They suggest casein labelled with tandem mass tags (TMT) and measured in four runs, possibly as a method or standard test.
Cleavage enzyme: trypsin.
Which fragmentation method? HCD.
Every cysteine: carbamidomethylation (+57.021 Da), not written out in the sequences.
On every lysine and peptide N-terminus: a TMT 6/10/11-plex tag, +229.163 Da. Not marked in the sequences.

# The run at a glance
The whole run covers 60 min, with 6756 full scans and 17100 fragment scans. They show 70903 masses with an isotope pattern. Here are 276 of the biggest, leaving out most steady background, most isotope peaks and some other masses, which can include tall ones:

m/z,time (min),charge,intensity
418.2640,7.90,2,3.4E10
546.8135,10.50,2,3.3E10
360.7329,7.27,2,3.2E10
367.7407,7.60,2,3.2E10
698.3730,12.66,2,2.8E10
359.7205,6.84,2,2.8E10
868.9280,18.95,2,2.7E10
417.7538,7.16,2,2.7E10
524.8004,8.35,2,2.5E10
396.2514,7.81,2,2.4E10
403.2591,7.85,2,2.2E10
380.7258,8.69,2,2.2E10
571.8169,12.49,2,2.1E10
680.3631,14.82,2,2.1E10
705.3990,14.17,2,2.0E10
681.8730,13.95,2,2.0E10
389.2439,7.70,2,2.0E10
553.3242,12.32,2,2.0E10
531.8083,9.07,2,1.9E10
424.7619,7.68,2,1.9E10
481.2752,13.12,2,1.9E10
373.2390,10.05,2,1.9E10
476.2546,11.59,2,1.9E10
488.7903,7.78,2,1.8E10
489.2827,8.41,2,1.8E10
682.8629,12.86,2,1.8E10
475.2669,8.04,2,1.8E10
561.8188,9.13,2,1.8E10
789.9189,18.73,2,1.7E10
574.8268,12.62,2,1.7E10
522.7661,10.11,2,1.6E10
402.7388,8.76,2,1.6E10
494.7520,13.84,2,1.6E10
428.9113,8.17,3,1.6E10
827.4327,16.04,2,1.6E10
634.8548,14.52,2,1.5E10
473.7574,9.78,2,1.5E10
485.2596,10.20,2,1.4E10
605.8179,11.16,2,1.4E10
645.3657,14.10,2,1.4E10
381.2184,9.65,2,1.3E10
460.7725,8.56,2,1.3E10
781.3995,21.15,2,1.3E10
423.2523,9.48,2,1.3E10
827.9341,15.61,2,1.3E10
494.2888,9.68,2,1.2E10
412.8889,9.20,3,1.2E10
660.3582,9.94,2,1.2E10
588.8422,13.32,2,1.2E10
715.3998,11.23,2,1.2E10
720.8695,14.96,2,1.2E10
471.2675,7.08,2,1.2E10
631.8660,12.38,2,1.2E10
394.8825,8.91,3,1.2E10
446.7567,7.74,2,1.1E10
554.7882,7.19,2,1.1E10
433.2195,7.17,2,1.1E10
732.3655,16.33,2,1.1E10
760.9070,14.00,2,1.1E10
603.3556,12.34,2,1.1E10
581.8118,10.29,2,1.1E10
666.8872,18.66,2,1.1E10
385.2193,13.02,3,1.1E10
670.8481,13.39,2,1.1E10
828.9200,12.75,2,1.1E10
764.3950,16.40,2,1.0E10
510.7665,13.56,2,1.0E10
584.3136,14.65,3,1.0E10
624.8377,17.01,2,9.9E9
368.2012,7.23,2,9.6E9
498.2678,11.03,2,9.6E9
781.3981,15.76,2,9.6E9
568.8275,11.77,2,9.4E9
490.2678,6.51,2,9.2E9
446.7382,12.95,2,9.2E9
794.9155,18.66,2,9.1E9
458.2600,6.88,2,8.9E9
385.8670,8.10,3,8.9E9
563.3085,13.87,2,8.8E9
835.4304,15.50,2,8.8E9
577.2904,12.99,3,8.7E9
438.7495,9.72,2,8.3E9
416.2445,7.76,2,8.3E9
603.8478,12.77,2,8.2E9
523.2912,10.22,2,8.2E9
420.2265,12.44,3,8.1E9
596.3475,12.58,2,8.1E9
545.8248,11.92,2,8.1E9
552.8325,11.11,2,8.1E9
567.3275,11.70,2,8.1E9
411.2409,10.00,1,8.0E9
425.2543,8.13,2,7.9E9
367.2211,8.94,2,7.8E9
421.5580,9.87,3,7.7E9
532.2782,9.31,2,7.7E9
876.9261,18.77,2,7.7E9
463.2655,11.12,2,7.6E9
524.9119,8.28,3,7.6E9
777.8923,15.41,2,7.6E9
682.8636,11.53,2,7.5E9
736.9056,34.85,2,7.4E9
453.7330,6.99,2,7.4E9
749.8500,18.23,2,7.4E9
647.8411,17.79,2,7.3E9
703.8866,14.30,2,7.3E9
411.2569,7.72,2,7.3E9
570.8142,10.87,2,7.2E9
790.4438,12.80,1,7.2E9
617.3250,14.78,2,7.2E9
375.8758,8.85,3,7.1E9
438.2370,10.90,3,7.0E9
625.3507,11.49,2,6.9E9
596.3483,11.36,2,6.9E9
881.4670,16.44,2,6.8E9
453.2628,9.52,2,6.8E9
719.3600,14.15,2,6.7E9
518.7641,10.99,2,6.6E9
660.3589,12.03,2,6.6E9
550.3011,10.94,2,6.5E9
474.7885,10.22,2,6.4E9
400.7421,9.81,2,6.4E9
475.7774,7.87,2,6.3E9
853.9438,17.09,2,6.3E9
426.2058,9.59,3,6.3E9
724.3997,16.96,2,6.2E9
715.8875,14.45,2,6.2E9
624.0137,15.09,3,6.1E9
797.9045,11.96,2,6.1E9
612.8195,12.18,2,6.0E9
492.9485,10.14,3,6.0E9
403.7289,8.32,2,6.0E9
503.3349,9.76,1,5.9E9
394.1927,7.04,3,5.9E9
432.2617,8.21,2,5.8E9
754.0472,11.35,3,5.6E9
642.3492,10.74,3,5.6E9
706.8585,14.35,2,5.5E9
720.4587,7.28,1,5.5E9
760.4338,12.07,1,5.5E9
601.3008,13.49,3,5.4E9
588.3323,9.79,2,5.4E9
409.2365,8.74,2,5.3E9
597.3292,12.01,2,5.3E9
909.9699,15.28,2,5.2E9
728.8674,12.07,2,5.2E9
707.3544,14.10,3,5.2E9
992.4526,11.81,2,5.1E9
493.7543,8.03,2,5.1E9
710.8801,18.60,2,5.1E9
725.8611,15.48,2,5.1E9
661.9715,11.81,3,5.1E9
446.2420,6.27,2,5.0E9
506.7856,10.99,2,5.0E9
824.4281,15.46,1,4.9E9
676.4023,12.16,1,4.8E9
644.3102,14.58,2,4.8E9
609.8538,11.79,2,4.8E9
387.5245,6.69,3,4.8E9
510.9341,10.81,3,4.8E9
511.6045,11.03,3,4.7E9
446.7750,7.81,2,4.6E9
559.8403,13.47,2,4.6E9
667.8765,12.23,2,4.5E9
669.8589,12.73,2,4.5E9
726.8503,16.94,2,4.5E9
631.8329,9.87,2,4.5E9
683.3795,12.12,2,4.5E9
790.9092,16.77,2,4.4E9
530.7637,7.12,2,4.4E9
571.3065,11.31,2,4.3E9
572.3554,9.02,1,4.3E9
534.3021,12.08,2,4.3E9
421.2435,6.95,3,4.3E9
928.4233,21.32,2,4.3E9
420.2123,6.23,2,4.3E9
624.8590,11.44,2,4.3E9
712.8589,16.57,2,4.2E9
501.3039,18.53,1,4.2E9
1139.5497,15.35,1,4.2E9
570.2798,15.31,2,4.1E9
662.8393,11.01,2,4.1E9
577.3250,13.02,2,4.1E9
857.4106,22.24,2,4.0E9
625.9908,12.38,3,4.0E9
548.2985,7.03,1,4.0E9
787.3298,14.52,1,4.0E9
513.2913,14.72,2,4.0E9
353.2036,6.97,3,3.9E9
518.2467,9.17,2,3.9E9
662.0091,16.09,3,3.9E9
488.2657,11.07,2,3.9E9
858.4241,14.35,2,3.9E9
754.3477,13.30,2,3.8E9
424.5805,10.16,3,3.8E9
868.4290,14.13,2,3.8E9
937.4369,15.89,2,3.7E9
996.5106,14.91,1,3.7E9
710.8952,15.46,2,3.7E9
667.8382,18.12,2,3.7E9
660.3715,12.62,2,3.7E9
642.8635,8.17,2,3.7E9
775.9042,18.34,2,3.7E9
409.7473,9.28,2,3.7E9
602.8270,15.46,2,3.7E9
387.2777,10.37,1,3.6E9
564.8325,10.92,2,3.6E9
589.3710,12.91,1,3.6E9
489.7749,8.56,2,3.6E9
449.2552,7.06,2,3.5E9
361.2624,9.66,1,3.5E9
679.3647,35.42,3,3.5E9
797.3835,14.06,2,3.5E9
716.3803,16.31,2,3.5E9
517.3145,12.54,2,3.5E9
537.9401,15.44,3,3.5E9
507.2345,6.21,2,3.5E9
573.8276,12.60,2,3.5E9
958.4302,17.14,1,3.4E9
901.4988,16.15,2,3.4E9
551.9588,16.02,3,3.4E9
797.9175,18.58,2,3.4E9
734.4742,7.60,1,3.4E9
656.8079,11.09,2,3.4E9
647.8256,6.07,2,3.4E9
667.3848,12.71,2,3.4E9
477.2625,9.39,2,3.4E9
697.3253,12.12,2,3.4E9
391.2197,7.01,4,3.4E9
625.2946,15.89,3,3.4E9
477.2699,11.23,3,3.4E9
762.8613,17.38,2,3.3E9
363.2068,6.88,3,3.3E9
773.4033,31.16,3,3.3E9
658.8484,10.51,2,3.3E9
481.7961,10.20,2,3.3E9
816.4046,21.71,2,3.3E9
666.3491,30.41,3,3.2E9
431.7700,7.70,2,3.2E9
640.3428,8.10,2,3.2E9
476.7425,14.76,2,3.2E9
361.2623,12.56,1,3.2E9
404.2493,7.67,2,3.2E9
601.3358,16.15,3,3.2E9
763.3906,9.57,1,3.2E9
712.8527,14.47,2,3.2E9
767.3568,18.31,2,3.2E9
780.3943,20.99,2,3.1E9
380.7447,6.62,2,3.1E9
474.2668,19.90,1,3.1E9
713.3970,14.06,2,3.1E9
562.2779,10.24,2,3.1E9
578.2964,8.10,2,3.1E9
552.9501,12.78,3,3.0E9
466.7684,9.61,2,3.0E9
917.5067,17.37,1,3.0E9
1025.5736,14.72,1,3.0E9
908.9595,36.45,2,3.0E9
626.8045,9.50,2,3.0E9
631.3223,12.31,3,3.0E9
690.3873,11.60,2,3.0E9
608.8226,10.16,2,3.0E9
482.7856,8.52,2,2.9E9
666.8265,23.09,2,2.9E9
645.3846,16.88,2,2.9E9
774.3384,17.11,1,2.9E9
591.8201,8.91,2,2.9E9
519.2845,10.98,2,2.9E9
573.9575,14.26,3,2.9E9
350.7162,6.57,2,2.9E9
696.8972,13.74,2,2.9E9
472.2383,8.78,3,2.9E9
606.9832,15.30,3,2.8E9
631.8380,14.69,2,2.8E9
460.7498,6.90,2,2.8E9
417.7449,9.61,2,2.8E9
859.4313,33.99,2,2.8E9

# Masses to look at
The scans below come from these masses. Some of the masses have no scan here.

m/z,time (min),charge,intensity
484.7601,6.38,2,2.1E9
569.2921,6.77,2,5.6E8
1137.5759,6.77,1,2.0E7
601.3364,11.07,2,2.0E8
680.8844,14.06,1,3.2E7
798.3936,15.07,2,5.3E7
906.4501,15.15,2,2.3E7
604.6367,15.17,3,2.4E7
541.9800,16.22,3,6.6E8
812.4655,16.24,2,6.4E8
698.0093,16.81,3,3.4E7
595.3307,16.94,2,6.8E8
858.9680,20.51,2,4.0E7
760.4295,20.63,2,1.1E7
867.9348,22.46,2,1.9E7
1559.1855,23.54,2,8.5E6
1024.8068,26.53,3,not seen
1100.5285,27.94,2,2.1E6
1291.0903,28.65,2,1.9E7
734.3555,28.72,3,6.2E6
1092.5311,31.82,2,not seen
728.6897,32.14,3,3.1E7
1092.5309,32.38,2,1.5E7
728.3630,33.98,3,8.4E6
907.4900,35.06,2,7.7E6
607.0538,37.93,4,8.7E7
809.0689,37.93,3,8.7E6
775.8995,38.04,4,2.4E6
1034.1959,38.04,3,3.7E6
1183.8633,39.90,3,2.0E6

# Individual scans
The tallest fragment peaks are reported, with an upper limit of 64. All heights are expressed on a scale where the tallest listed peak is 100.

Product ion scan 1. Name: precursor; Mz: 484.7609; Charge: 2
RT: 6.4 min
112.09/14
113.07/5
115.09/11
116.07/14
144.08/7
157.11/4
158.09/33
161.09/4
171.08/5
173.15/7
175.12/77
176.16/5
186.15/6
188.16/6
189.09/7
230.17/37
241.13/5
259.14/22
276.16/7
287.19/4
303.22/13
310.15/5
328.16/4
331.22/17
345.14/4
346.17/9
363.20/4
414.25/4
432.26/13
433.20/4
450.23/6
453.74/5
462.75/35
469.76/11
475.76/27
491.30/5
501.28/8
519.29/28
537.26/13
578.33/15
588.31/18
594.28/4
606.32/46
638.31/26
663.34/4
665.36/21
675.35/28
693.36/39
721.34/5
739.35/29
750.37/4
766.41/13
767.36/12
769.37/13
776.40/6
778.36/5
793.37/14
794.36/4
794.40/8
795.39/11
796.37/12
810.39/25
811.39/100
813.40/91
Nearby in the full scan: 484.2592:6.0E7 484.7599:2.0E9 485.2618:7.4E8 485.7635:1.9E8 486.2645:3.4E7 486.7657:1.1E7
Best match: TTSSSTR, 99%
Identified fragments: [(175.12, "y1"), (276.16, "y2"), (363.20, "y3"), (450.23, "y4"), (537.26, "y5"), (638.31, "y6"), (331.22, "b1"), (432.26, "b2"), (519.29, "b3"), (606.32, "b4"), (693.36, "b5"), (794.40, "b6"), (157.11, "y1-H2O"), (158.09, "y1-NH3"), (259.14, "y2-NH3"), (346.17, "y3-NH3"), (433.20, "y4-NH3"), (414.25, "b2-H2O"), (501.28, "b3-H2O"), (588.31, "b4-H2O"), (675.35, "b5-H2O"), (776.40, "b6-H2O"), (303.22, "a1"), (491.30, "a3"), (578.33, "a4"), (665.36, "a5"), (766.41, "a6"), (475.76, "prec-H2O++"), (161.09, "int(TS-CO)"), (171.08, "int(TS-H2O)"), (189.09, "int(TS)"), (112.09, "R-NH3 immonium"), (230.17, "tag ion")]

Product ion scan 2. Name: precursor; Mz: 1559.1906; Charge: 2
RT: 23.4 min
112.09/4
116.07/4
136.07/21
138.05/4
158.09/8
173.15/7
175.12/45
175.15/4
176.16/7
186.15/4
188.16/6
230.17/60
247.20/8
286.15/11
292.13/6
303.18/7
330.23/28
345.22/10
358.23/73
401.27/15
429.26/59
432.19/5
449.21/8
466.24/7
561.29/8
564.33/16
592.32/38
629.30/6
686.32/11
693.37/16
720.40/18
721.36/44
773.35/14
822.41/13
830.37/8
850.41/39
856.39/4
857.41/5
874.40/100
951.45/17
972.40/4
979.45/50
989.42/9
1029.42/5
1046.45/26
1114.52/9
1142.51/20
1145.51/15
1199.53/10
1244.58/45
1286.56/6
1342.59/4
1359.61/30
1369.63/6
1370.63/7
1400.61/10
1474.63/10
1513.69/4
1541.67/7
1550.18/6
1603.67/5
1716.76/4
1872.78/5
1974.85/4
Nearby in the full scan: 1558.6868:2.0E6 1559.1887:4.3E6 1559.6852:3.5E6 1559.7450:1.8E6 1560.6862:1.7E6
Best match: QAYEEEYGSNLEDDVVGDTSGYYQR isolated at M+1, 90%
Identified fragments: [(175.12, "y1"), (303.18, "y2"), (466.24, "y3"), (629.30, "y4"), (686.32, "y5"), (773.35, "y6"), (874.40, "y7"), (989.42, "y8"), (1046.45, "y9"), (1145.51, "y10"), (1244.58, "y11"), (1359.61, "y12"), (1474.63, "y13"), (1603.67, "y14"), (1716.76, "y15"), (1974.85, "y18"), (358.23, "b1"), (429.26, "b2"), (592.32, "b3"), (721.36, "b4"), (850.41, "b5"), (979.45, "b6"), (1142.51, "b7"), (1199.53, "b8"), (1286.56, "b9"), (1400.61, "b10"), (1513.69, "b11"), (1872.78, "b14"), (158.09, "y1-NH3"), (286.15, "y2-NH3"), (449.21, "y3-NH3"), (856.39, "y7-H2O"), (972.40, "y8-NH3"), (1029.42, "y9-NH3"), (1342.59, "y12-NH3"), (330.23, "a1"), (401.27, "a2"), (564.33, "a3"), (693.37, "a4"), (822.41, "a5"), (951.45, "a6"), (1114.52, "a7"), (1550.18, "prec-NH3++"), (292.13, "int(YQ)"), (112.09, "R-NH3 immonium"), (136.07, "Y immonium"), (230.17, "tag ion")]

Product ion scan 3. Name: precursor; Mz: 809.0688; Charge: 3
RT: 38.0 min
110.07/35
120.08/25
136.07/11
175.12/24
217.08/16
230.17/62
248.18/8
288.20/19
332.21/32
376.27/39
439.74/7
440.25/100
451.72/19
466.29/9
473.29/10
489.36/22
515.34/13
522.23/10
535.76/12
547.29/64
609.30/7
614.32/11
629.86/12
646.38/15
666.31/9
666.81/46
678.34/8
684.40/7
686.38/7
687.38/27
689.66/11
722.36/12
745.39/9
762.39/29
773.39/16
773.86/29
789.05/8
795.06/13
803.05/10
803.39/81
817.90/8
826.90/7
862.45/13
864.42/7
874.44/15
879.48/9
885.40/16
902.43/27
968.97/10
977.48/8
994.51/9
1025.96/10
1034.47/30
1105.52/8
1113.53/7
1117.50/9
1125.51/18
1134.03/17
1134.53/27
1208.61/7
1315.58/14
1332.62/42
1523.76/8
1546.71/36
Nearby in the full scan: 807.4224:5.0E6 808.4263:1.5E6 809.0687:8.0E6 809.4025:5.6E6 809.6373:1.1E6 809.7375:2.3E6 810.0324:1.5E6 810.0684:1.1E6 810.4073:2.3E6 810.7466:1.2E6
Best match: EREEEPAFDVDSEMRK, 99%
Identified fragments: [(376.27, "y1"), (332.21, "y3++"), (879.48, "y5"), (440.25, "y5++"), (994.51, "y6"), (547.29, "y7++"), (1208.61, "y8"), (678.34, "y9++"), (1523.76, "y11"), (762.39, "y11++"), (826.90, "y12++"), (689.66, "y15+++"), (773.39, "b4"), (902.43, "b5"), (451.72, "b5++"), (535.76, "b7++"), (609.30, "b8++"), (1332.62, "b9"), (666.81, "b9++"), (1546.71, "b11"), (773.86, "b11++"), (515.34, "y2-NH3"), (646.38, "y3-NH3"), (862.45, "y5-NH3"), (977.48, "y6-NH3"), (817.90, "y12-H2O++"), (885.40, "b5-NH3"), (1315.58, "b9-NH3"), (745.39, "a4"), (874.44, "a5"), (803.05, "prec-H2O+++"), (803.39, "prec-NH3+++"), (217.08, "int(SE)"), (120.08, "F immonium"), (230.17, "tag ion")]

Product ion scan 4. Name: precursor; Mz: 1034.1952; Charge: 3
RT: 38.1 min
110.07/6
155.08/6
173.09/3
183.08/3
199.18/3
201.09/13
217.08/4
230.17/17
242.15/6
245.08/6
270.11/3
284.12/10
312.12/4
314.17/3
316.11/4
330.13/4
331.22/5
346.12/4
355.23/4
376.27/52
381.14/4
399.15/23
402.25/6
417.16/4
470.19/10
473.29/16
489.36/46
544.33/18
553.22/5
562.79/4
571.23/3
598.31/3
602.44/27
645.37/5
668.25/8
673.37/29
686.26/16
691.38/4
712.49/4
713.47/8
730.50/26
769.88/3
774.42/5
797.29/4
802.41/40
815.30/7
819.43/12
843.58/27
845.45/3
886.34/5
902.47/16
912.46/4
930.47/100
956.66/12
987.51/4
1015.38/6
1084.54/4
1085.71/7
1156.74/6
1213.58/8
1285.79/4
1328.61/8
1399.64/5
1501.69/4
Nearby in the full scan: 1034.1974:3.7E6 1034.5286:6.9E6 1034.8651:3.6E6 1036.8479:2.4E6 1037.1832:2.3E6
Best match: TAAAEEQPGEDATDEAEAEIIQLLK, 99%
Identified fragments: [(376.27, "y1"), (489.36, "y2"), (602.44, "y3"), (730.50, "y4"), (843.58, "y5"), (956.66, "y6"), (1085.71, "y7"), (1156.74, "y8"), (1285.79, "y9"), (331.22, "b1"), (402.25, "b2"), (473.29, "b3"), (544.33, "b4"), (673.37, "b5"), (802.41, "b6"), (930.47, "b7"), (1084.54, "b9"), (1213.58, "b10"), (1328.61, "b11"), (1399.64, "b12"), (712.49, "y4-H2O"), (713.47, "y4-NH3"), (912.46, "b7-H2O"), (645.37, "a5"), (774.42, "a6"), (902.47, "a7"), (155.08, "int(PG)"), (173.09, "int(AT)"), (183.08, "int(AE-H2O)"), (201.09, "int(AE)"), (217.08, "int(TD)"), (242.15, "int(IQ)"), (245.08, "int(ED)"), (284.12, "int(PGE)"), (312.12, "int(AEE-H2O)"), (314.17, "int(AEI)"), (316.11, "int(EDA)"), (330.13, "int(AEE)"), (346.12, "int(TDE)"), (355.23, "int(IIQ)"), (399.15, "int(PGED)"), (417.16, "int(EDAT)"), (470.19, "int(PGEDA)"), (571.23, "int(PGEDAT)"), (230.17, "tag ion")]

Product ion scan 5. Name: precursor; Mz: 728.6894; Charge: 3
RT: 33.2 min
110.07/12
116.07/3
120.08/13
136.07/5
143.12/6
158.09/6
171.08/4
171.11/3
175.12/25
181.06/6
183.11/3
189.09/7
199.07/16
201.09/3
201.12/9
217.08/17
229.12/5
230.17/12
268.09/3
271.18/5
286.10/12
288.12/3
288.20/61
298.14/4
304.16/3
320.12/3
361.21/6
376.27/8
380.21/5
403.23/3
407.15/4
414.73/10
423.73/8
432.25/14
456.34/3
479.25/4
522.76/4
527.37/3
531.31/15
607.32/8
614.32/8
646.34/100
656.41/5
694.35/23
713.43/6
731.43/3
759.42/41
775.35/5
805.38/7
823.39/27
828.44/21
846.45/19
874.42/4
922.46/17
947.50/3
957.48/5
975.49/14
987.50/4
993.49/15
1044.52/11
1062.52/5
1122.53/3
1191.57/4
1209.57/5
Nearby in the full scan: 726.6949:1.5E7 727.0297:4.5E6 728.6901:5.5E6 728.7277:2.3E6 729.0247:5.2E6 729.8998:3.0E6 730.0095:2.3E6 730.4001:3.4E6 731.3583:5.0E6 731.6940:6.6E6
Best match: MAVDISESEAVESGFDIR, 99%
Identified fragments: [(175.12, "y1"), (288.20, "y2"), (403.23, "y3"), (607.32, "y5"), (304.16, "y5++"), (694.35, "y6"), (823.39, "y7"), (922.46, "y8"), (993.49, "y9"), (1122.53, "y10"), (1209.57, "y11"), (361.21, "b1"), (432.25, "b2"), (531.31, "b3"), (646.34, "b4"), (759.42, "b5"), (846.45, "b6"), (975.49, "b7"), (1062.52, "b8"), (1191.57, "b9"), (158.09, "y1-NH3"), (271.18, "y2-NH3"), (805.38, "y7-H2O"), (828.44, "b6-H2O"), (957.48, "b7-H2O"), (1044.52, "b8-H2O"), (731.43, "a5"), (947.50, "a7"), (143.12, "int(AV-CO)"), (171.11, "int(AV)"), (183.11, "int(IS-H2O)"), (189.09, "int(SE-CO)"), (199.07, "int(SE-H2O)"), (201.09, "int(EA)"), (201.12, "int(IS)"), (217.08, "int(SE)"), (229.12, "int(DI)"), (288.12, "int(SEA)"), (320.12, "int(GFD)"), (407.15, "int(SGFD)"), (120.08, "F immonium"), (230.17, "tag ion")]

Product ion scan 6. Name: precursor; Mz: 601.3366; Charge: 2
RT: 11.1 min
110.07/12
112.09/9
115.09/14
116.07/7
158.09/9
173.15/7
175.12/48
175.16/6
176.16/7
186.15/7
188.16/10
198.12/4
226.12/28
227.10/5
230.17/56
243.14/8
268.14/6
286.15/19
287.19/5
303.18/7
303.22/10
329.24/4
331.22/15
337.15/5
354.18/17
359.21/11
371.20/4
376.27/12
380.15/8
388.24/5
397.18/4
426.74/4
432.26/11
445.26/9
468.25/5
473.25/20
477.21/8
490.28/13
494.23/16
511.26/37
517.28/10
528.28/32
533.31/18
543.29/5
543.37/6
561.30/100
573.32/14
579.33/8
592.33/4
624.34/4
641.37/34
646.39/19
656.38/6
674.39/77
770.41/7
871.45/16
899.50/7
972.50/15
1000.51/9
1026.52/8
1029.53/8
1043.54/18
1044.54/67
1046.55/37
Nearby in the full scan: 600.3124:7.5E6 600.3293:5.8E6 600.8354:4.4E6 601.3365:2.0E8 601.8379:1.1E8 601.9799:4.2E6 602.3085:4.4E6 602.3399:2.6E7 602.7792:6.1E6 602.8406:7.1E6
Best match: TTELPQQR, 99%
Identified fragments: [(175.12, "y1"), (303.18, "y2"), (528.28, "y4"), (641.37, "y5"), (770.41, "y6"), (331.22, "b1"), (432.26, "b2"), (561.30, "b3"), (674.39, "b4"), (899.50, "b6"), (158.09, "y1-NH3"), (286.15, "y2-NH3"), (511.26, "y4-NH3"), (624.34, "y5-NH3"), (543.29, "b3-H2O"), (656.38, "b4-H2O"), (303.22, "a1"), (533.31, "a3"), (646.39, "a4"), (592.33, "prec-H2O++"), (198.12, "int(PQ-CO)"), (226.12, "int(PQ)"), (354.18, "int(PQQ)"), (112.09, "R-NH3 immonium"), (230.17, "tag ion")]

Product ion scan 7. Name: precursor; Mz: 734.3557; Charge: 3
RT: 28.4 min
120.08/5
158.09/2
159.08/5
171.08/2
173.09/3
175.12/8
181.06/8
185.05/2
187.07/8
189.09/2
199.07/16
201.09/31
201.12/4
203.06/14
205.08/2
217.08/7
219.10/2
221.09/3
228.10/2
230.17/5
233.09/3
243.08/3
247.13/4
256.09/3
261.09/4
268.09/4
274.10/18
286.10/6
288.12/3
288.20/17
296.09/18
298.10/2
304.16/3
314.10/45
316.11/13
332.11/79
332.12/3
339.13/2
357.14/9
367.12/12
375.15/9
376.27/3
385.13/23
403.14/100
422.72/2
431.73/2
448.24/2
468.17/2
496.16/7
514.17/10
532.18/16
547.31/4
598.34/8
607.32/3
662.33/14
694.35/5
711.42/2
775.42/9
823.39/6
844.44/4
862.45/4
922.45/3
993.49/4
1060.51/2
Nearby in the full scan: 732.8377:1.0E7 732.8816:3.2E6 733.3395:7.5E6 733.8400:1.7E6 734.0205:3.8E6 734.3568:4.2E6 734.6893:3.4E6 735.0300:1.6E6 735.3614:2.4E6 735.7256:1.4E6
Best match: M(+15.99)AVDISESEAVESGFDIR isolated at M+1, 99%
Identified fragments: [(175.12, "y1"), (288.20, "y2"), (607.32, "y5"), (304.16, "y5++"), (694.35, "y6"), (823.39, "y7"), (922.45, "y8"), (993.49, "y9"), (448.24, "b2"), (547.31, "b3"), (662.33, "b4"), (775.42, "b5"), (862.45, "b6"), (158.09, "y1-NH3"), (598.34, "b4-CH4SO"), (711.42, "b5-CH4SO"), (844.44, "b6-H2O"), (1060.51, "b8-H2O"), (120.08, "F immonium"), (230.17, "tag ion")]

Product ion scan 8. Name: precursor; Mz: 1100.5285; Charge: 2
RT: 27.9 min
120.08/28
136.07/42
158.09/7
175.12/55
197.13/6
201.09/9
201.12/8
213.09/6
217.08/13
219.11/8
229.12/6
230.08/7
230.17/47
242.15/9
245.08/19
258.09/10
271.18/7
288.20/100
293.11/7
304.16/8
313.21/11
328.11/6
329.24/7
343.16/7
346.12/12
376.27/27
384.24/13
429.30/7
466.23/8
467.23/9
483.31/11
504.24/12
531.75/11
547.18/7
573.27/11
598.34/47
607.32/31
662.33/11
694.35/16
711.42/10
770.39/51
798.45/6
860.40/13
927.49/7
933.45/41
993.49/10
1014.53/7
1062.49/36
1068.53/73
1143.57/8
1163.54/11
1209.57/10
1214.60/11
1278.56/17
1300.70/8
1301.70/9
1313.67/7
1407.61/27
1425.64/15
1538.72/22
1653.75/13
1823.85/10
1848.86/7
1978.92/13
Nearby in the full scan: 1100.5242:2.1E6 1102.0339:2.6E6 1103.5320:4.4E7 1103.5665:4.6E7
Against scan 5, the neutral mass is about 16.00 Da heavier. The peaks in common include that scan's y1, y2, y6, y9 and y11. Shifted by that mass: scan 5's b4 to 662.33.
Best match: M(+15.99)AVDISESEAVESGFDIR, 99%
Identified fragments: [(175.12, "y1"), (288.20, "y2"), (694.35, "y6"), (993.49, "y9"), (1209.57, "y11"), (1425.64, "y13"), (1538.72, "y14"), (1653.75, "y15"), (1823.85, "y17"), (662.33, "b4"), (158.09, "y1-NH3"), (271.18, "y2-NH3"), (384.24, "b2-CH4SO"), (483.31, "b3-CH4SO"), (598.34, "b4-CH4SO"), (711.42, "b5-CH4SO"), (798.45, "b6-CH4SO"), (927.49, "b7-CH4SO"), (1014.53, "b8-CH4SO"), (1143.57, "b9-CH4SO"), (1214.60, "b10-CH4SO"), (1313.67, "b11-CH4SO"), (1848.86, "b16-CH4SO"), (1068.53, "prec-CH4SO++"), (328.11, "int(ESE-H2O)"), (346.12, "int(ESE)"), (120.08, "F immonium"), (230.17, "tag ion")]

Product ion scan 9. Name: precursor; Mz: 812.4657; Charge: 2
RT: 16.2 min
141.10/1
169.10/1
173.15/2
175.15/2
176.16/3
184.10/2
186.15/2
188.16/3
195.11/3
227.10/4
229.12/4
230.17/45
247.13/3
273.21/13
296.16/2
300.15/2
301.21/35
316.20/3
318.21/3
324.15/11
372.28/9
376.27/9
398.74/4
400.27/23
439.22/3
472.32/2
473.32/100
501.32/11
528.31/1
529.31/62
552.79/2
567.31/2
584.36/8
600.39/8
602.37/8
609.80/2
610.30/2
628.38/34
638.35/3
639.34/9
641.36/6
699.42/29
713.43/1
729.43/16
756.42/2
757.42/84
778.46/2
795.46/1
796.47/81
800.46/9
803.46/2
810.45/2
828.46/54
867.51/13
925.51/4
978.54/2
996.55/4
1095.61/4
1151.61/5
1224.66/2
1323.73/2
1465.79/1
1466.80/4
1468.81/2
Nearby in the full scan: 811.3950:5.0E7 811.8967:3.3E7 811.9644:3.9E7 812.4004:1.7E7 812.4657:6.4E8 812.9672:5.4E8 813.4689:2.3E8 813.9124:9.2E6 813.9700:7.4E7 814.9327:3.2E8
Best match: AVEVEAPPEPK, 99%
Identified fragments: [(376.27, "y1"), (473.32, "y2"), (602.37, "y3"), (699.42, "y4"), (796.47, "y5"), (398.74, "y5++"), (867.51, "y6"), (996.55, "y7"), (1095.61, "y8"), (1224.66, "y9"), (1323.73, "y10"), (301.21, "b1"), (400.27, "b2"), (529.31, "b3"), (628.38, "b4"), (757.42, "b5"), (828.46, "b6"), (925.51, "b7"), (1151.61, "b9"), (584.36, "y3-H2O"), (778.46, "y5-H2O"), (978.54, "y7-H2O"), (810.45, "b6-H2O"), (273.21, "a1"), (372.28, "a2"), (501.32, "a3"), (600.39, "a4"), (729.43, "a5"), (800.46, "a6"), (803.46, "prec-H2O++"), (141.10, "int(AP-CO)"), (169.10, "int(AP)"), (195.11, "int(PP)"), (227.10, "int(PE)"), (229.12, "int(VE)"), (300.15, "int(VEA)"), (324.15, "int(PPE)"), (230.17, "tag ion")]

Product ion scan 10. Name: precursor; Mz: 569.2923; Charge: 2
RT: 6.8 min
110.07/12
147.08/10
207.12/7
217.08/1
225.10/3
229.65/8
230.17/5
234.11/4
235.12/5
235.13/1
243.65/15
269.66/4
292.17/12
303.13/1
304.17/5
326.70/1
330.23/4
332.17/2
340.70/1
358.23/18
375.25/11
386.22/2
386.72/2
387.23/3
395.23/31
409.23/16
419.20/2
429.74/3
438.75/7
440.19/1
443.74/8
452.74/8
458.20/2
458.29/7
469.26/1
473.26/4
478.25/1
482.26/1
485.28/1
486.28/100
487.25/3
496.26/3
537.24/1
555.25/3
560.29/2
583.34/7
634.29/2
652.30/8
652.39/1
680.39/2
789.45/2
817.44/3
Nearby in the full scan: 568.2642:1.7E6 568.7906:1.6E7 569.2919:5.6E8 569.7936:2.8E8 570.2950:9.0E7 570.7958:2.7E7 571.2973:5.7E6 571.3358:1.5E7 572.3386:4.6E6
Best match: QQPPHSSQ, 99%
Identified fragments: [(147.08, "y1"), (234.11, "y2"), (458.20, "y4"), (555.25, "y5"), (652.30, "y6"), (358.23, "b1"), (486.28, "b2"), (583.34, "b3"), (680.39, "b4"), (817.44, "b5"), (409.23, "b5++"), (452.74, "b6++"), (496.26, "b7++"), (217.08, "y2-NH3"), (303.13, "y3-H2O"), (440.19, "y4-H2O"), (537.24, "y5-H2O"), (634.29, "y6-H2O"), (469.26, "b2-NH3"), (443.74, "b6-H2O++"), (487.25, "b7-H2O++"), (330.23, "a1"), (458.29, "a2"), (652.39, "a4"), (789.45, "a5"), (560.29, "prec-H2O++"), (207.12, "int(PH-CO)"), (225.10, "int(HS)"), (235.12, "int(PH)"), (332.17, "int(PPH)"), (419.20, "int(PPHS)"), (110.07, "H immonium"), (230.17, "tag ion")]

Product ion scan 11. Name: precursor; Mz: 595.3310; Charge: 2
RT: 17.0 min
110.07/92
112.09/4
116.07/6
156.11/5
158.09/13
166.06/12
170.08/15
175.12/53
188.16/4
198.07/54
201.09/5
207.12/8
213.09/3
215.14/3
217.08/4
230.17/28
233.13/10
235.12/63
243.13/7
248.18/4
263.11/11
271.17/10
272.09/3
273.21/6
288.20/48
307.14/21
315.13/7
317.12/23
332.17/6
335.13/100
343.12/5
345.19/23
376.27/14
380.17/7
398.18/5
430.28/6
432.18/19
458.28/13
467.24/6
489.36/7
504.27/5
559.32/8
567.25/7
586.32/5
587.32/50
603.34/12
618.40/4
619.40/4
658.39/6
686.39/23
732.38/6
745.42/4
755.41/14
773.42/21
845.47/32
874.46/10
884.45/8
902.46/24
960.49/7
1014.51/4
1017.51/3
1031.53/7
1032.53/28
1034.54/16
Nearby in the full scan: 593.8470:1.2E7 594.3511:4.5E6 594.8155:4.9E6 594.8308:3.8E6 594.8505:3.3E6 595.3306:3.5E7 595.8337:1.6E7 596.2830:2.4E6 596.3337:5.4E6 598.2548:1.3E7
Best match: DLEVSEIR, 99%
Identified fragments: [(175.12, "y1"), (288.20, "y2"), (504.27, "y4"), (603.34, "y5"), (732.38, "y6"), (845.47, "y7"), (345.19, "b1"), (458.28, "b2"), (587.32, "b3"), (686.39, "b4"), (773.42, "b5"), (902.46, "b6"), (158.09, "y1-NH3"), (271.17, "y2-NH3"), (755.41, "b5-H2O"), (884.45, "b6-H2O"), (430.28, "a2"), (559.32, "a3"), (658.39, "a4"), (745.42, "a5"), (874.46, "a6"), (586.32, "prec-H2O++"), (112.09, "R-NH3 immonium"), (230.17, "tag ion")]

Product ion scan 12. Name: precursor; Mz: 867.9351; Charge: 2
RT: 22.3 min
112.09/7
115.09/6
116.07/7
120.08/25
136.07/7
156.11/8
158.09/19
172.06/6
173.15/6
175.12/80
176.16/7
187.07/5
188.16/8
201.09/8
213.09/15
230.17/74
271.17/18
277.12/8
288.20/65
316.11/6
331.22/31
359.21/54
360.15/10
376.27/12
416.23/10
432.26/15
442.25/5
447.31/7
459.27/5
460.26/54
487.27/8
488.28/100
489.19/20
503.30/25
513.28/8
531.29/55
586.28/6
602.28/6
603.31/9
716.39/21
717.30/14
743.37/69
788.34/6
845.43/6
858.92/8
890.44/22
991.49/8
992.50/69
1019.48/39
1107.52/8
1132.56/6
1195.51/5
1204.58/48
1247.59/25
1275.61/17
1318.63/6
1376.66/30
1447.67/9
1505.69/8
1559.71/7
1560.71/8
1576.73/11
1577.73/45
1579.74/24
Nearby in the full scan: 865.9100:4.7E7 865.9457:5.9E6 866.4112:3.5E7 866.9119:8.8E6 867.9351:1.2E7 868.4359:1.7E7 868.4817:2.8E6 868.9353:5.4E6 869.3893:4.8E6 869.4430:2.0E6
Best match: ETAPDFELDAELR, 99%
Identified fragments: [(175.12, "y1"), (288.20, "y2"), (488.28, "y4"), (603.31, "y5"), (716.39, "y6"), (845.43, "y7"), (992.50, "y8"), (1107.52, "y9"), (1204.58, "y10"), (1275.61, "y11"), (1376.66, "y12"), (359.21, "b1"), (460.26, "b2"), (531.29, "b3"), (743.37, "b5"), (890.44, "b6"), (1019.48, "b7"), (1132.56, "b8"), (1247.59, "b9"), (1318.63, "b10"), (1447.67, "b11"), (158.09, "y1-NH3"), (271.17, "y2-NH3"), (586.28, "y5-NH3"), (442.25, "b2-H2O"), (513.28, "b3-H2O"), (331.22, "a1"), (432.26, "a2"), (503.30, "a3"), (991.49, "a7"), (858.92, "prec-H2O++"), (187.07, "int(DA)"), (201.09, "int(AE)"), (213.09, "int(PD)"), (277.12, "int(FE)"), (316.11, "int(DAE)"), (360.15, "int(PDF)"), (489.19, "int(PDFE)"), (602.28, "int(PDFEL)"), (717.30, "int(PDFELD)"), (112.09, "R-NH3 immonium"), (120.08, "F immonium"), (230.17, "tag ion")]

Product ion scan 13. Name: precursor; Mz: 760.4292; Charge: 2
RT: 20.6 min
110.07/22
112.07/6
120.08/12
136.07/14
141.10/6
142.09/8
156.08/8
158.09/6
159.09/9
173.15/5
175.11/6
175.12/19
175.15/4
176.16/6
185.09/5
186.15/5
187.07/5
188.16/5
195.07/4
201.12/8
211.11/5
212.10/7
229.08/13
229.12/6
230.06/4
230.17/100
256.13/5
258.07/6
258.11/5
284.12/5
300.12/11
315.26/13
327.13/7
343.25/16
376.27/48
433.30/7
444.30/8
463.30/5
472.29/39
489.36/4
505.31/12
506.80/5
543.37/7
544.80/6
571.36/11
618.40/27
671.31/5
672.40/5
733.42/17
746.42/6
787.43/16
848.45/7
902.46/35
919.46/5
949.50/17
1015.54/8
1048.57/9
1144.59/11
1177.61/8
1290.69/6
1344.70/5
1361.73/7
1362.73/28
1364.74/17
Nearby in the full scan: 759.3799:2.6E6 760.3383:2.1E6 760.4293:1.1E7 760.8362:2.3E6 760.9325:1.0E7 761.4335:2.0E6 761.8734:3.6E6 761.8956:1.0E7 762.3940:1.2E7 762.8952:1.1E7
Best match: LEVTDDLEK, 99%
Identified fragments: [(376.27, "y1"), (505.31, "y2"), (618.40, "y3"), (733.42, "y4"), (848.45, "y5"), (949.50, "y6"), (1048.57, "y7"), (1177.61, "y8"), (343.25, "b1"), (472.29, "b2"), (571.36, "b3"), (672.40, "b4"), (787.43, "b5"), (902.46, "b6"), (1015.54, "b7"), (1144.59, "b8"), (315.26, "a1"), (444.30, "a2"), (543.37, "a3"), (201.12, "int(VT)"), (211.11, "int(EV-H2O)"), (229.12, "int(EV)"), (230.17, "tag ion")]

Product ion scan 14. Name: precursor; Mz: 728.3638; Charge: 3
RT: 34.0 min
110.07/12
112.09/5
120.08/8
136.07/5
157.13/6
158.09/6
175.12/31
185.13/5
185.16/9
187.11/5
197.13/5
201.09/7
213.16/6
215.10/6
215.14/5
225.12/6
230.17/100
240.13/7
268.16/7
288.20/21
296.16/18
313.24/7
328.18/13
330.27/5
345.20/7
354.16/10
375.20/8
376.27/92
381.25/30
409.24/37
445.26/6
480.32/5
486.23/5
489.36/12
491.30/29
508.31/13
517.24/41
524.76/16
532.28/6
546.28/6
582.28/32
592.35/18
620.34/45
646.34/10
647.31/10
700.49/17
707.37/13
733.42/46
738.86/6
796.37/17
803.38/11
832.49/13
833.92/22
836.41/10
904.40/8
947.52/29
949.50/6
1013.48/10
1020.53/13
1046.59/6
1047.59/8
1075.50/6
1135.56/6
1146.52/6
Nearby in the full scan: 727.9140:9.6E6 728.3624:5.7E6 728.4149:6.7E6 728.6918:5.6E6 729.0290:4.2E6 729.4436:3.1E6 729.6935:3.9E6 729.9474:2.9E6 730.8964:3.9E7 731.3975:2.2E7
Best match: DGDFRLDDALEDTDK, 99%
Identified fragments: [(376.27, "y1"), (491.30, "y2"), (592.35, "y3"), (707.37, "y4"), (836.41, "y5"), (949.50, "y6"), (1020.53, "y7"), (1135.56, "y8"), (833.92, "y12++"), (345.20, "b1"), (517.24, "b3"), (524.76, "b7++"), (582.28, "b8++"), (738.86, "b11++"), (796.37, "b12++"), (904.40, "b14++"), (803.38, "b5-NH3"), (1146.52, "b8-NH3"), (532.28, "int(DFRL)"), (112.09, "R-NH3 immonium"), (120.08, "F immonium"), (230.17, "tag ion")]

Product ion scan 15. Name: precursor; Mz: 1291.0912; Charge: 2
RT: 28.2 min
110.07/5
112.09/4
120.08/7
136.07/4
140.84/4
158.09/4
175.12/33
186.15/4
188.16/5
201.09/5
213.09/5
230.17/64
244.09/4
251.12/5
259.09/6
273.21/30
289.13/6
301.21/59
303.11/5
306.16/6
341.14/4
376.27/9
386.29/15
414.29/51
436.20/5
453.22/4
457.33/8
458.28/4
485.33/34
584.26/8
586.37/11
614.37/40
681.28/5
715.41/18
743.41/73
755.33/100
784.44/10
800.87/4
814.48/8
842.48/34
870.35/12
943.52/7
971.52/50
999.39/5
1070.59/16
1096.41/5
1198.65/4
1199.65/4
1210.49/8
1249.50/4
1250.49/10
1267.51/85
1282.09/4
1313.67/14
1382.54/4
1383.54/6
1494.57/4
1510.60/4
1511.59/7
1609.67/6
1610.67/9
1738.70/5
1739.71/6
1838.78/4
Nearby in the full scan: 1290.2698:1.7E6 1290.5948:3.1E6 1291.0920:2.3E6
Best match: ALAEEVEVQDGPNEDGNMFMR isolated at M+1, 90%
Identified fragments: [(175.12, "y1"), (306.16, "y2"), (453.22, "y3"), (584.26, "y4"), (755.33, "y6"), (870.35, "y7"), (999.39, "y8"), (1210.49, "y10"), (1267.51, "y11"), (1382.54, "y12"), (1510.60, "y13"), (1609.67, "y14"), (1738.70, "y15"), (301.21, "b1"), (414.29, "b2"), (485.33, "b3"), (614.37, "b4"), (743.41, "b5"), (842.48, "b6"), (971.52, "b7"), (1070.59, "b8"), (1198.65, "b9"), (1313.67, "b10"), (158.09, "y1-NH3"), (289.13, "y2-NH3"), (436.20, "y3-NH3"), (681.28, "y5-NH3"), (1096.41, "y9-NH3"), (1249.50, "y11-H2O"), (1250.49, "y11-NH3"), (273.21, "a1"), (386.29, "a2"), (457.33, "a3"), (586.37, "a4"), (715.41, "a5"), (814.48, "a6"), (943.52, "a7"), (1282.09, "prec-NH3++"), (201.09, "int(AE)"), (244.09, "int(QD)"), (259.09, "int(EE)"), (303.11, "int(GNM)"), (341.14, "int(PNE)"), (112.09, "R-NH3 immonium"), (120.08, "F immonium"), (230.17, "tag ion"), (1199.65, "b9 isotope"), (1383.54, "y12 isotope"), (1511.59, "y13 isotope"), (1610.67, "y14 isotope"), (1739.71, "y15 isotope")]

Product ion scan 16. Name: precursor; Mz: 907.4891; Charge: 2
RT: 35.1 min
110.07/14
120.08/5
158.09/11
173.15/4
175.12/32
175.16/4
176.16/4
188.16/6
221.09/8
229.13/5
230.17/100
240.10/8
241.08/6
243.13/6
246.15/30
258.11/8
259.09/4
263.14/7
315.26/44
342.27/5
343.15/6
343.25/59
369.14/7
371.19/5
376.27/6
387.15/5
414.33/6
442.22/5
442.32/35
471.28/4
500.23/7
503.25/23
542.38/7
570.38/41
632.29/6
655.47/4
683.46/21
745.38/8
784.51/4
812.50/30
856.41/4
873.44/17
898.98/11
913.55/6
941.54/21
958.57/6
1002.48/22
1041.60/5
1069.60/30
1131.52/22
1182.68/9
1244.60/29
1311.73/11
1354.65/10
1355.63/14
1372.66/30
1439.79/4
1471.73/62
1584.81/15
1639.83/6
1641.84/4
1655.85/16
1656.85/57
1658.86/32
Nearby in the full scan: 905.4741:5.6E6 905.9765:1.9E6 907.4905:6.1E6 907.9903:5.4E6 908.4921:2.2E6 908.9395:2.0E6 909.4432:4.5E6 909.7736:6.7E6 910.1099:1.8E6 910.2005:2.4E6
Best match: IVQLEEQIEQEAR, 99%
Identified fragments: [(175.12, "y1"), (246.15, "y2"), (503.25, "y4"), (632.29, "y5"), (745.38, "y6"), (873.44, "y7"), (1002.48, "y8"), (1131.52, "y9"), (1244.60, "y10"), (1372.66, "y11"), (1471.73, "y12"), (343.25, "b1"), (442.32, "b2"), (570.38, "b3"), (683.46, "b4"), (812.50, "b5"), (941.54, "b6"), (1069.60, "b7"), (1182.68, "b8"), (1311.73, "b9"), (1439.79, "b10"), (158.09, "y1-NH3"), (229.13, "y2-NH3"), (856.41, "y7-NH3"), (1354.65, "y11-H2O"), (1355.63, "y11-NH3"), (315.26, "a1"), (414.33, "a2"), (542.38, "a3"), (655.47, "a4"), (784.51, "a5"), (913.55, "a6"), (1041.60, "a7"), (898.98, "prec-NH3++"), (240.10, "int(EQ-H2O)"), (241.08, "int(EE-H2O)"), (243.13, "int(LE)"), (258.11, "int(EQ)"), (259.09, "int(EE)"), (369.14, "int(EEQ-H2O)"), (371.19, "int(QLE)"), (387.15, "int(EEQ)"), (500.23, "int(QLEE)"), (230.17, "tag ion")]

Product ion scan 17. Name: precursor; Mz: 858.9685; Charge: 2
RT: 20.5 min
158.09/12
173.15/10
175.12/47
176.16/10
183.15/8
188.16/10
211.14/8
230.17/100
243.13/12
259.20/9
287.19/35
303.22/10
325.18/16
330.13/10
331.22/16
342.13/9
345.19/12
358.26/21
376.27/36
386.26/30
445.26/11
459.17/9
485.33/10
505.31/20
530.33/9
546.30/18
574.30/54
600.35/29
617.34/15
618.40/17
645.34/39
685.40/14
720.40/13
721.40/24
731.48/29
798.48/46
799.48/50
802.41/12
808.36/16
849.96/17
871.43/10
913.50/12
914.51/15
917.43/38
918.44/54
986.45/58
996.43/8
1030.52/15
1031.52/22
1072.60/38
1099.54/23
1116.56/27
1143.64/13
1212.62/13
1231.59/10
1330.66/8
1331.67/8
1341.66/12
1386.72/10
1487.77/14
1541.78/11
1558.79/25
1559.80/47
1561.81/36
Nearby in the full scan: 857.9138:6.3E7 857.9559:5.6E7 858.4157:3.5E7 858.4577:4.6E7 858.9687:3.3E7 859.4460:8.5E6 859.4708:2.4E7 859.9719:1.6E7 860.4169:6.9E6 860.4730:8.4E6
Best match: TGGEAPEDLLEK, 99%
Identified fragments: [(376.27, "y1"), (505.31, "y2"), (618.40, "y3"), (731.48, "y4"), (1072.60, "y7"), (1143.64, "y8"), (1386.72, "y11"), (331.22, "b1"), (445.26, "b3"), (574.30, "b4"), (645.34, "b5"), (871.43, "b7"), (986.45, "b8"), (1099.54, "b9"), (1212.62, "b10"), (1341.66, "b11"), (358.26, "y1-H2O"), (303.22, "a1"), (546.30, "a4"), (617.34, "a5"), (849.96, "prec-H2O++"), (342.13, "int(PED)"), (230.17, "tag ion")]

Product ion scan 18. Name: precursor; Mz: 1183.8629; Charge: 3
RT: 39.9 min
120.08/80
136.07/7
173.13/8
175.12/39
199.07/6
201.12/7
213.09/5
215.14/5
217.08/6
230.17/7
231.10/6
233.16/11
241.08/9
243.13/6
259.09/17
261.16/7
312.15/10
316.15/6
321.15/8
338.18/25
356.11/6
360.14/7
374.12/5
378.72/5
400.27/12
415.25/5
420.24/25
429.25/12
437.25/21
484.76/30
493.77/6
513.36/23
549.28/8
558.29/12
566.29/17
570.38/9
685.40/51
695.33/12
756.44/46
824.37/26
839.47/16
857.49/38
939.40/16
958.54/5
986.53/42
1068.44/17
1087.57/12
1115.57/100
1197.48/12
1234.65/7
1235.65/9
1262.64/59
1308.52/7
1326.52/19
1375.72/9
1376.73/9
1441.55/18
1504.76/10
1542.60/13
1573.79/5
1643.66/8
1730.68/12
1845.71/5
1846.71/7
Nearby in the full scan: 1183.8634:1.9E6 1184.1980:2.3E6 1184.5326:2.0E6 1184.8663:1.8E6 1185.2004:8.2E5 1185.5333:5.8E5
Best match: GLLGDATEEFIESLDSTTDEEEDEEEVYR, 99%
Identified fragments: [(175.12, "y1"), (338.18, "y2"), (437.25, "y3"), (566.29, "y4"), (695.33, "y5"), (824.37, "y6"), (939.40, "y7"), (1068.44, "y8"), (1197.48, "y9"), (1326.52, "y10"), (1441.55, "y11"), (1542.60, "y12"), (1643.66, "y13"), (1730.68, "y14"), (1845.71, "y15"), (400.27, "b2"), (513.36, "b3"), (570.38, "b4"), (685.40, "b5"), (756.44, "b6"), (857.49, "b7"), (986.53, "b8"), (1115.57, "b9"), (1262.64, "b10"), (1375.72, "b11"), (1504.76, "b12"), (321.15, "y2-NH3"), (1308.52, "y10-H2O"), (839.47, "b7-H2O"), (1573.79, "b13-H2O"), (958.54, "a8"), (1087.57, "a9"), (1234.65, "a10"), (173.13, "int(SL-CO)"), (199.07, "int(ES-H2O)"), (201.12, "int(SL)"), (213.09, "int(TE-H2O)"), (215.14, "int(IE-CO)"), (217.08, "int(ES)"), (231.10, "int(TE)"), (233.16, "int(FI-CO)"), (241.08, "int(EE-H2O)"), (243.13, "int(IE)"), (259.09, "int(EE)"), (261.16, "int(FI)"), (316.15, "int(SLD)"), (356.11, "int(DEE-H2O)"), (360.14, "int(TEE)"), (374.12, "int(DEE)"), (120.08, "F immonium"), (136.07, "Y immonium"), (230.17, "tag ion"), (1235.65, "a10 isotope"), (1376.73, "b11 isotope"), (1846.71, "y15 isotope")]

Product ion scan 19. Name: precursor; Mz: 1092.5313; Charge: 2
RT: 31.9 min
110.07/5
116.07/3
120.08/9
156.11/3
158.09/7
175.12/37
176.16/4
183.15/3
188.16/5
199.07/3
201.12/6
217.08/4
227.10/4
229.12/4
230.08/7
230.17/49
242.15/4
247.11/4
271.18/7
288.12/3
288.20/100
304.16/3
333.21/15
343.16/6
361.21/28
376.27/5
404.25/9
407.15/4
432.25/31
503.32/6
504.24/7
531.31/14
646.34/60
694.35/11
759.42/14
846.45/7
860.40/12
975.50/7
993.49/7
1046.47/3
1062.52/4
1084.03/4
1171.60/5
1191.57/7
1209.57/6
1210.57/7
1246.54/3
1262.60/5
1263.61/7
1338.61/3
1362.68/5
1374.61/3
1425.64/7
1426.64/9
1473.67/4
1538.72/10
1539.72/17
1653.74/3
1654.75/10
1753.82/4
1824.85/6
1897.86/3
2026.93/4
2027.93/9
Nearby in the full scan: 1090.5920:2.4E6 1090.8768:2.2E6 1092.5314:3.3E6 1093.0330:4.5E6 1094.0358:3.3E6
The same neutral mass as scan 5, at another charge. Recurring here: scan 5's b7, b8, b9, y1, y2, y6, y9 and y11.
Best match: MAVDISESEAVESGFDIR, 99%
Identified fragments: [(175.12, "y1"), (288.20, "y2"), (694.35, "y6"), (993.49, "y9"), (1209.57, "y11"), (1338.61, "y12"), (1425.64, "y13"), (1538.72, "y14"), (1653.74, "y15"), (361.21, "b1"), (432.25, "b2"), (531.31, "b3"), (646.34, "b4"), (759.42, "b5"), (846.45, "b6"), (975.50, "b7"), (1062.52, "b8"), (1191.57, "b9"), (1262.60, "b10"), (158.09, "y1-NH3"), (271.18, "y2-NH3"), (333.21, "a1"), (404.25, "a2"), (503.32, "a3"), (1084.03, "prec-NH3++"), (199.07, "int(SE-H2O)"), (201.12, "int(IS)"), (217.08, "int(SE)"), (229.12, "int(DI)"), (288.12, "int(SEA)"), (407.15, "int(SGFD)"), (120.08, "F immonium"), (230.17, "tag ion"), (1210.57, "y11 isotope"), (1263.61, "b10 isotope"), (1426.64, "y13 isotope"), (1539.72, "y14 isotope")]

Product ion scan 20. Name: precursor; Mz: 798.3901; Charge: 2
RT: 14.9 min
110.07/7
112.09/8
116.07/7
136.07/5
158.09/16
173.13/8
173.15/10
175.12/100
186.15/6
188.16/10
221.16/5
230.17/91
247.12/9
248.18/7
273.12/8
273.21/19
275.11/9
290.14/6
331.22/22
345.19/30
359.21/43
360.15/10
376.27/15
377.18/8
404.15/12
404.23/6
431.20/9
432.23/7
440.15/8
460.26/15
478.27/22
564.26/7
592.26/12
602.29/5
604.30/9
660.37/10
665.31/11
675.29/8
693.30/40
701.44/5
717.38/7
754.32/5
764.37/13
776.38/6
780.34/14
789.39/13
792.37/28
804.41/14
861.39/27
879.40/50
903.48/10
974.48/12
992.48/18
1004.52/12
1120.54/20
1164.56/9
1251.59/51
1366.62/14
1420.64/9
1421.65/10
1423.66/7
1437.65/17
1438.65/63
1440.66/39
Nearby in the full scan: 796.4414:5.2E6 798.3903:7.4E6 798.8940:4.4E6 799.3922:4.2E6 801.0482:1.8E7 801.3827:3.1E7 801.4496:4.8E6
Best match: DSCTVSIQVSDR, 99%
Identified fragments: [(175.12, "y1"), (290.14, "y2"), (377.18, "y3"), (604.30, "y5"), (717.38, "y6"), (804.41, "y7"), (903.48, "y8"), (1004.52, "y9"), (1164.56, "y10"), (1251.59, "y11"), (345.19, "b1"), (432.23, "b2"), (592.26, "b3"), (693.30, "b4"), (792.37, "b5"), (879.40, "b6"), (992.48, "b7"), (1120.54, "b8"), (1421.65, "b11"), (158.09, "y1-NH3"), (273.12, "y2-NH3"), (360.15, "y3-NH3"), (675.29, "b4-H2O"), (861.39, "b6-H2O"), (974.48, "b7-H2O"), (404.23, "a2"), (564.26, "a3"), (665.31, "a4"), (764.37, "a5"), (789.39, "prec-H2O++"), (112.09, "R-NH3 immonium"), (230.17, "tag ion")]

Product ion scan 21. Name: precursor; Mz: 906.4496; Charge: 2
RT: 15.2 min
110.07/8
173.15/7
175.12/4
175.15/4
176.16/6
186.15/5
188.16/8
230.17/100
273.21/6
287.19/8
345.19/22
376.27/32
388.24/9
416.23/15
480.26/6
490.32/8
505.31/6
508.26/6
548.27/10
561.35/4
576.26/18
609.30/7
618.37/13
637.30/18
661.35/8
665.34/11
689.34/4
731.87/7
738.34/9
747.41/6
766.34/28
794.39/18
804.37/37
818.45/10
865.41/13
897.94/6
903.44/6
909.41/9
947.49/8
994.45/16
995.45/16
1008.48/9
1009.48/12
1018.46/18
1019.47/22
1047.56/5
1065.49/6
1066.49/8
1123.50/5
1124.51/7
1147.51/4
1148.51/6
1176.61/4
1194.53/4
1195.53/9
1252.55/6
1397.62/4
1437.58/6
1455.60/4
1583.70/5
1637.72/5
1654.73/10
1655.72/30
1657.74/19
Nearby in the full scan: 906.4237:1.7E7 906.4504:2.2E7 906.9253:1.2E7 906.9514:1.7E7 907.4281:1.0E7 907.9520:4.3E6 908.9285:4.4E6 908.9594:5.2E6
Best match: DYEEVEAEGANK, 99%
Identified fragments: [(376.27, "y1"), (490.32, "y2"), (561.35, "y3"), (618.37, "y4"), (747.41, "y5"), (818.45, "y6"), (947.49, "y7"), (345.19, "b1"), (508.26, "b2"), (637.30, "b3"), (766.34, "b4"), (865.41, "b5"), (994.45, "b6"), (1065.49, "b7"), (1194.53, "b8"), (480.26, "a2"), (609.30, "a3"), (738.34, "a4"), (897.94, "prec-NH3++"), (230.17, "tag ion"), (995.45, "b6 isotope"), (1066.49, "b7 isotope")]

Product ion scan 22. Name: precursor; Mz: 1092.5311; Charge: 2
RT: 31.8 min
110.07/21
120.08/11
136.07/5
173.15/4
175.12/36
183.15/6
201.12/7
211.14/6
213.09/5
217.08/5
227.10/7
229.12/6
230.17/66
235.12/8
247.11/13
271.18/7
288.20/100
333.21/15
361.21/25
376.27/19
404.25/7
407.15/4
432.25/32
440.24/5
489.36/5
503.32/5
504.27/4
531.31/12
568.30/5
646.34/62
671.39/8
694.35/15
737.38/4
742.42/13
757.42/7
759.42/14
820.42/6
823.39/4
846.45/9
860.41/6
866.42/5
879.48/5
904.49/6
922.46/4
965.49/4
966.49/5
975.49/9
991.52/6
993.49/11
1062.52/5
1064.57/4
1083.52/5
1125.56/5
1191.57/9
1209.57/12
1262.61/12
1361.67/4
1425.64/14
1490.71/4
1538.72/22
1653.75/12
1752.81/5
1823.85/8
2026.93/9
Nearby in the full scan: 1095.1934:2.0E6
The same precursor as scan 19 and at about the same time. The peaks in common include scan 19's y1, y2, y6, y9, y11, y13, y14 and y15.
Best match: MAVDISESEAVESGFDIR, 99%
Identified fragments: [(175.12, "y1"), (288.20, "y2"), (694.35, "y6"), (823.39, "y7"), (922.46, "y8"), (993.49, "y9"), (1209.57, "y11"), (1425.64, "y13"), (1538.72, "y14"), (1653.75, "y15"), (1752.81, "y16"), (1823.85, "y17"), (361.21, "b1"), (432.25, "b2"), (531.31, "b3"), (646.34, "b4"), (759.42, "b5"), (846.45, "b6"), (975.49, "b7"), (1062.52, "b8"), (1191.57, "b9"), (1262.61, "b10"), (1361.67, "b11"), (1490.71, "b12"), (271.18, "y2-NH3"), (333.21, "a1"), (404.25, "a2"), (503.32, "a3"), (1083.52, "prec-H2O++"), (201.12, "int(IS)"), (217.08, "int(SE)"), (229.12, "int(DI)"), (407.15, "int(SGFD)"), (120.08, "F immonium"), (230.17, "tag ion")]

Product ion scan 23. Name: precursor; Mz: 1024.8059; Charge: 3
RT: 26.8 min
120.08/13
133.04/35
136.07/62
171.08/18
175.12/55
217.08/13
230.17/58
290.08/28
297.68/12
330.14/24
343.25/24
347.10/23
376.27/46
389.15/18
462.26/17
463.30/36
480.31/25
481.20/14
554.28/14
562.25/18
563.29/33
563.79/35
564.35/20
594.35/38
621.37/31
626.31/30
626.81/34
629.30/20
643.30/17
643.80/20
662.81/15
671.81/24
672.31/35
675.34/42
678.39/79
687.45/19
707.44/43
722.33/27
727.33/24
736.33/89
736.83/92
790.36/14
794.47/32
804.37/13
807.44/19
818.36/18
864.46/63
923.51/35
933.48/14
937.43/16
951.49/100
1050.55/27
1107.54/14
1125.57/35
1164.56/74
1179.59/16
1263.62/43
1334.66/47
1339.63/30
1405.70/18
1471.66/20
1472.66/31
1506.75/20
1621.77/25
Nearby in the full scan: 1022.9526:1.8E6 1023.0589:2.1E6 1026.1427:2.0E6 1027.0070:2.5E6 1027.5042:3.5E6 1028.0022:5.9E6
Best match: IHNLSESDCGEYVCEVSGEGGTSK, 99%
Identified fragments: [(376.27, "y1"), (463.30, "y2"), (564.35, "y3"), (621.37, "y4"), (678.39, "y5"), (807.44, "y6"), (864.46, "y7"), (951.49, "y8"), (1050.55, "y9"), (1179.59, "y10"), (1339.63, "y11"), (343.25, "b1"), (480.31, "b2"), (594.35, "b3"), (297.68, "b3++"), (707.44, "b4"), (794.47, "b5"), (923.51, "b6"), (462.26, "b6++"), (1125.57, "b8"), (563.29, "b8++"), (643.30, "b9++"), (671.81, "b10++"), (1471.66, "b11"), (736.33, "b11++"), (933.48, "y8-H2O"), (554.28, "b8-H2O++"), (662.81, "b10-H2O++"), (727.33, "b11-H2O++"), (217.08, "int(SE)"), (290.08, "int(CE)"), (347.10, "int(CGE)"), (389.15, "int(VCE)"), (133.04, "C(cam) immonium"), (136.07, "Y immonium"), (230.17, "tag ion"), (563.79, "b8++ isotope"), (643.80, "b9++ isotope"), (672.31, "b10++ isotope"), (736.83, "b11++ isotope"), (1472.66, "b11 isotope")]

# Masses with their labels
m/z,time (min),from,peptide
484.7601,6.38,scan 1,TTSSSTR
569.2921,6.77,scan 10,QQPPHSSQ
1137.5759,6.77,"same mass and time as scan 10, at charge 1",QQPPHSSQ
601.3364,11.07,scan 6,TTELPQQR
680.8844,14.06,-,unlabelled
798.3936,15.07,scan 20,DSCTVSIQVSDR
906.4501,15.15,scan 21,DYEEVEAEGANK
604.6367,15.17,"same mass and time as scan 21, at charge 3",DYEEVEAEGANK
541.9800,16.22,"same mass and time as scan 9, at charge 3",AVEVEAPPEPK
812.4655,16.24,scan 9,AVEVEAPPEPK
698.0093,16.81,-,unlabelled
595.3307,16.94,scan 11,DLEVSEIR
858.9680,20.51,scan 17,TGGEAPEDLLEK
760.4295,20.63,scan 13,LEVTDDLEK
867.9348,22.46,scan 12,ETAPDFELDAELR
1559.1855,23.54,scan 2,QAYEEEYGSNLEDDVVGDTSGYYQR isolated at M+1
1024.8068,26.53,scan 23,IHNLSESDCGEYVCEVSGEGGTSK
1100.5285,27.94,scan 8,M(+15.99)AVDISESEAVESGFDIR
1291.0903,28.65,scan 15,ALAEEVEVQDGPNEDGNMFMR isolated at M+1
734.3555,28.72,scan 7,M(+15.99)AVDISESEAVESGFDIR isolated at M+1
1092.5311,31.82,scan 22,MAVDISESEAVESGFDIR
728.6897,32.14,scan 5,MAVDISESEAVESGFDIR
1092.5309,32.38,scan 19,MAVDISESEAVESGFDIR
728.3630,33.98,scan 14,DGDFRLDDALEDTDK
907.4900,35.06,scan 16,IVQLEEQIEQEAR
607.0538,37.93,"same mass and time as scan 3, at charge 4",EREEEPAFDVDSEMRK
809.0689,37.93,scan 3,EREEEPAFDVDSEMRK
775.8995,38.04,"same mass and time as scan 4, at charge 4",TAAAEEQPGEDATDEAEAEIIQLLK
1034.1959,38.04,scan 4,TAAAEEQPGEDATDEAEAEIIQLLK
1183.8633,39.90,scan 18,GLLGDATEEFIESLDSTTDEEEDEEEVYR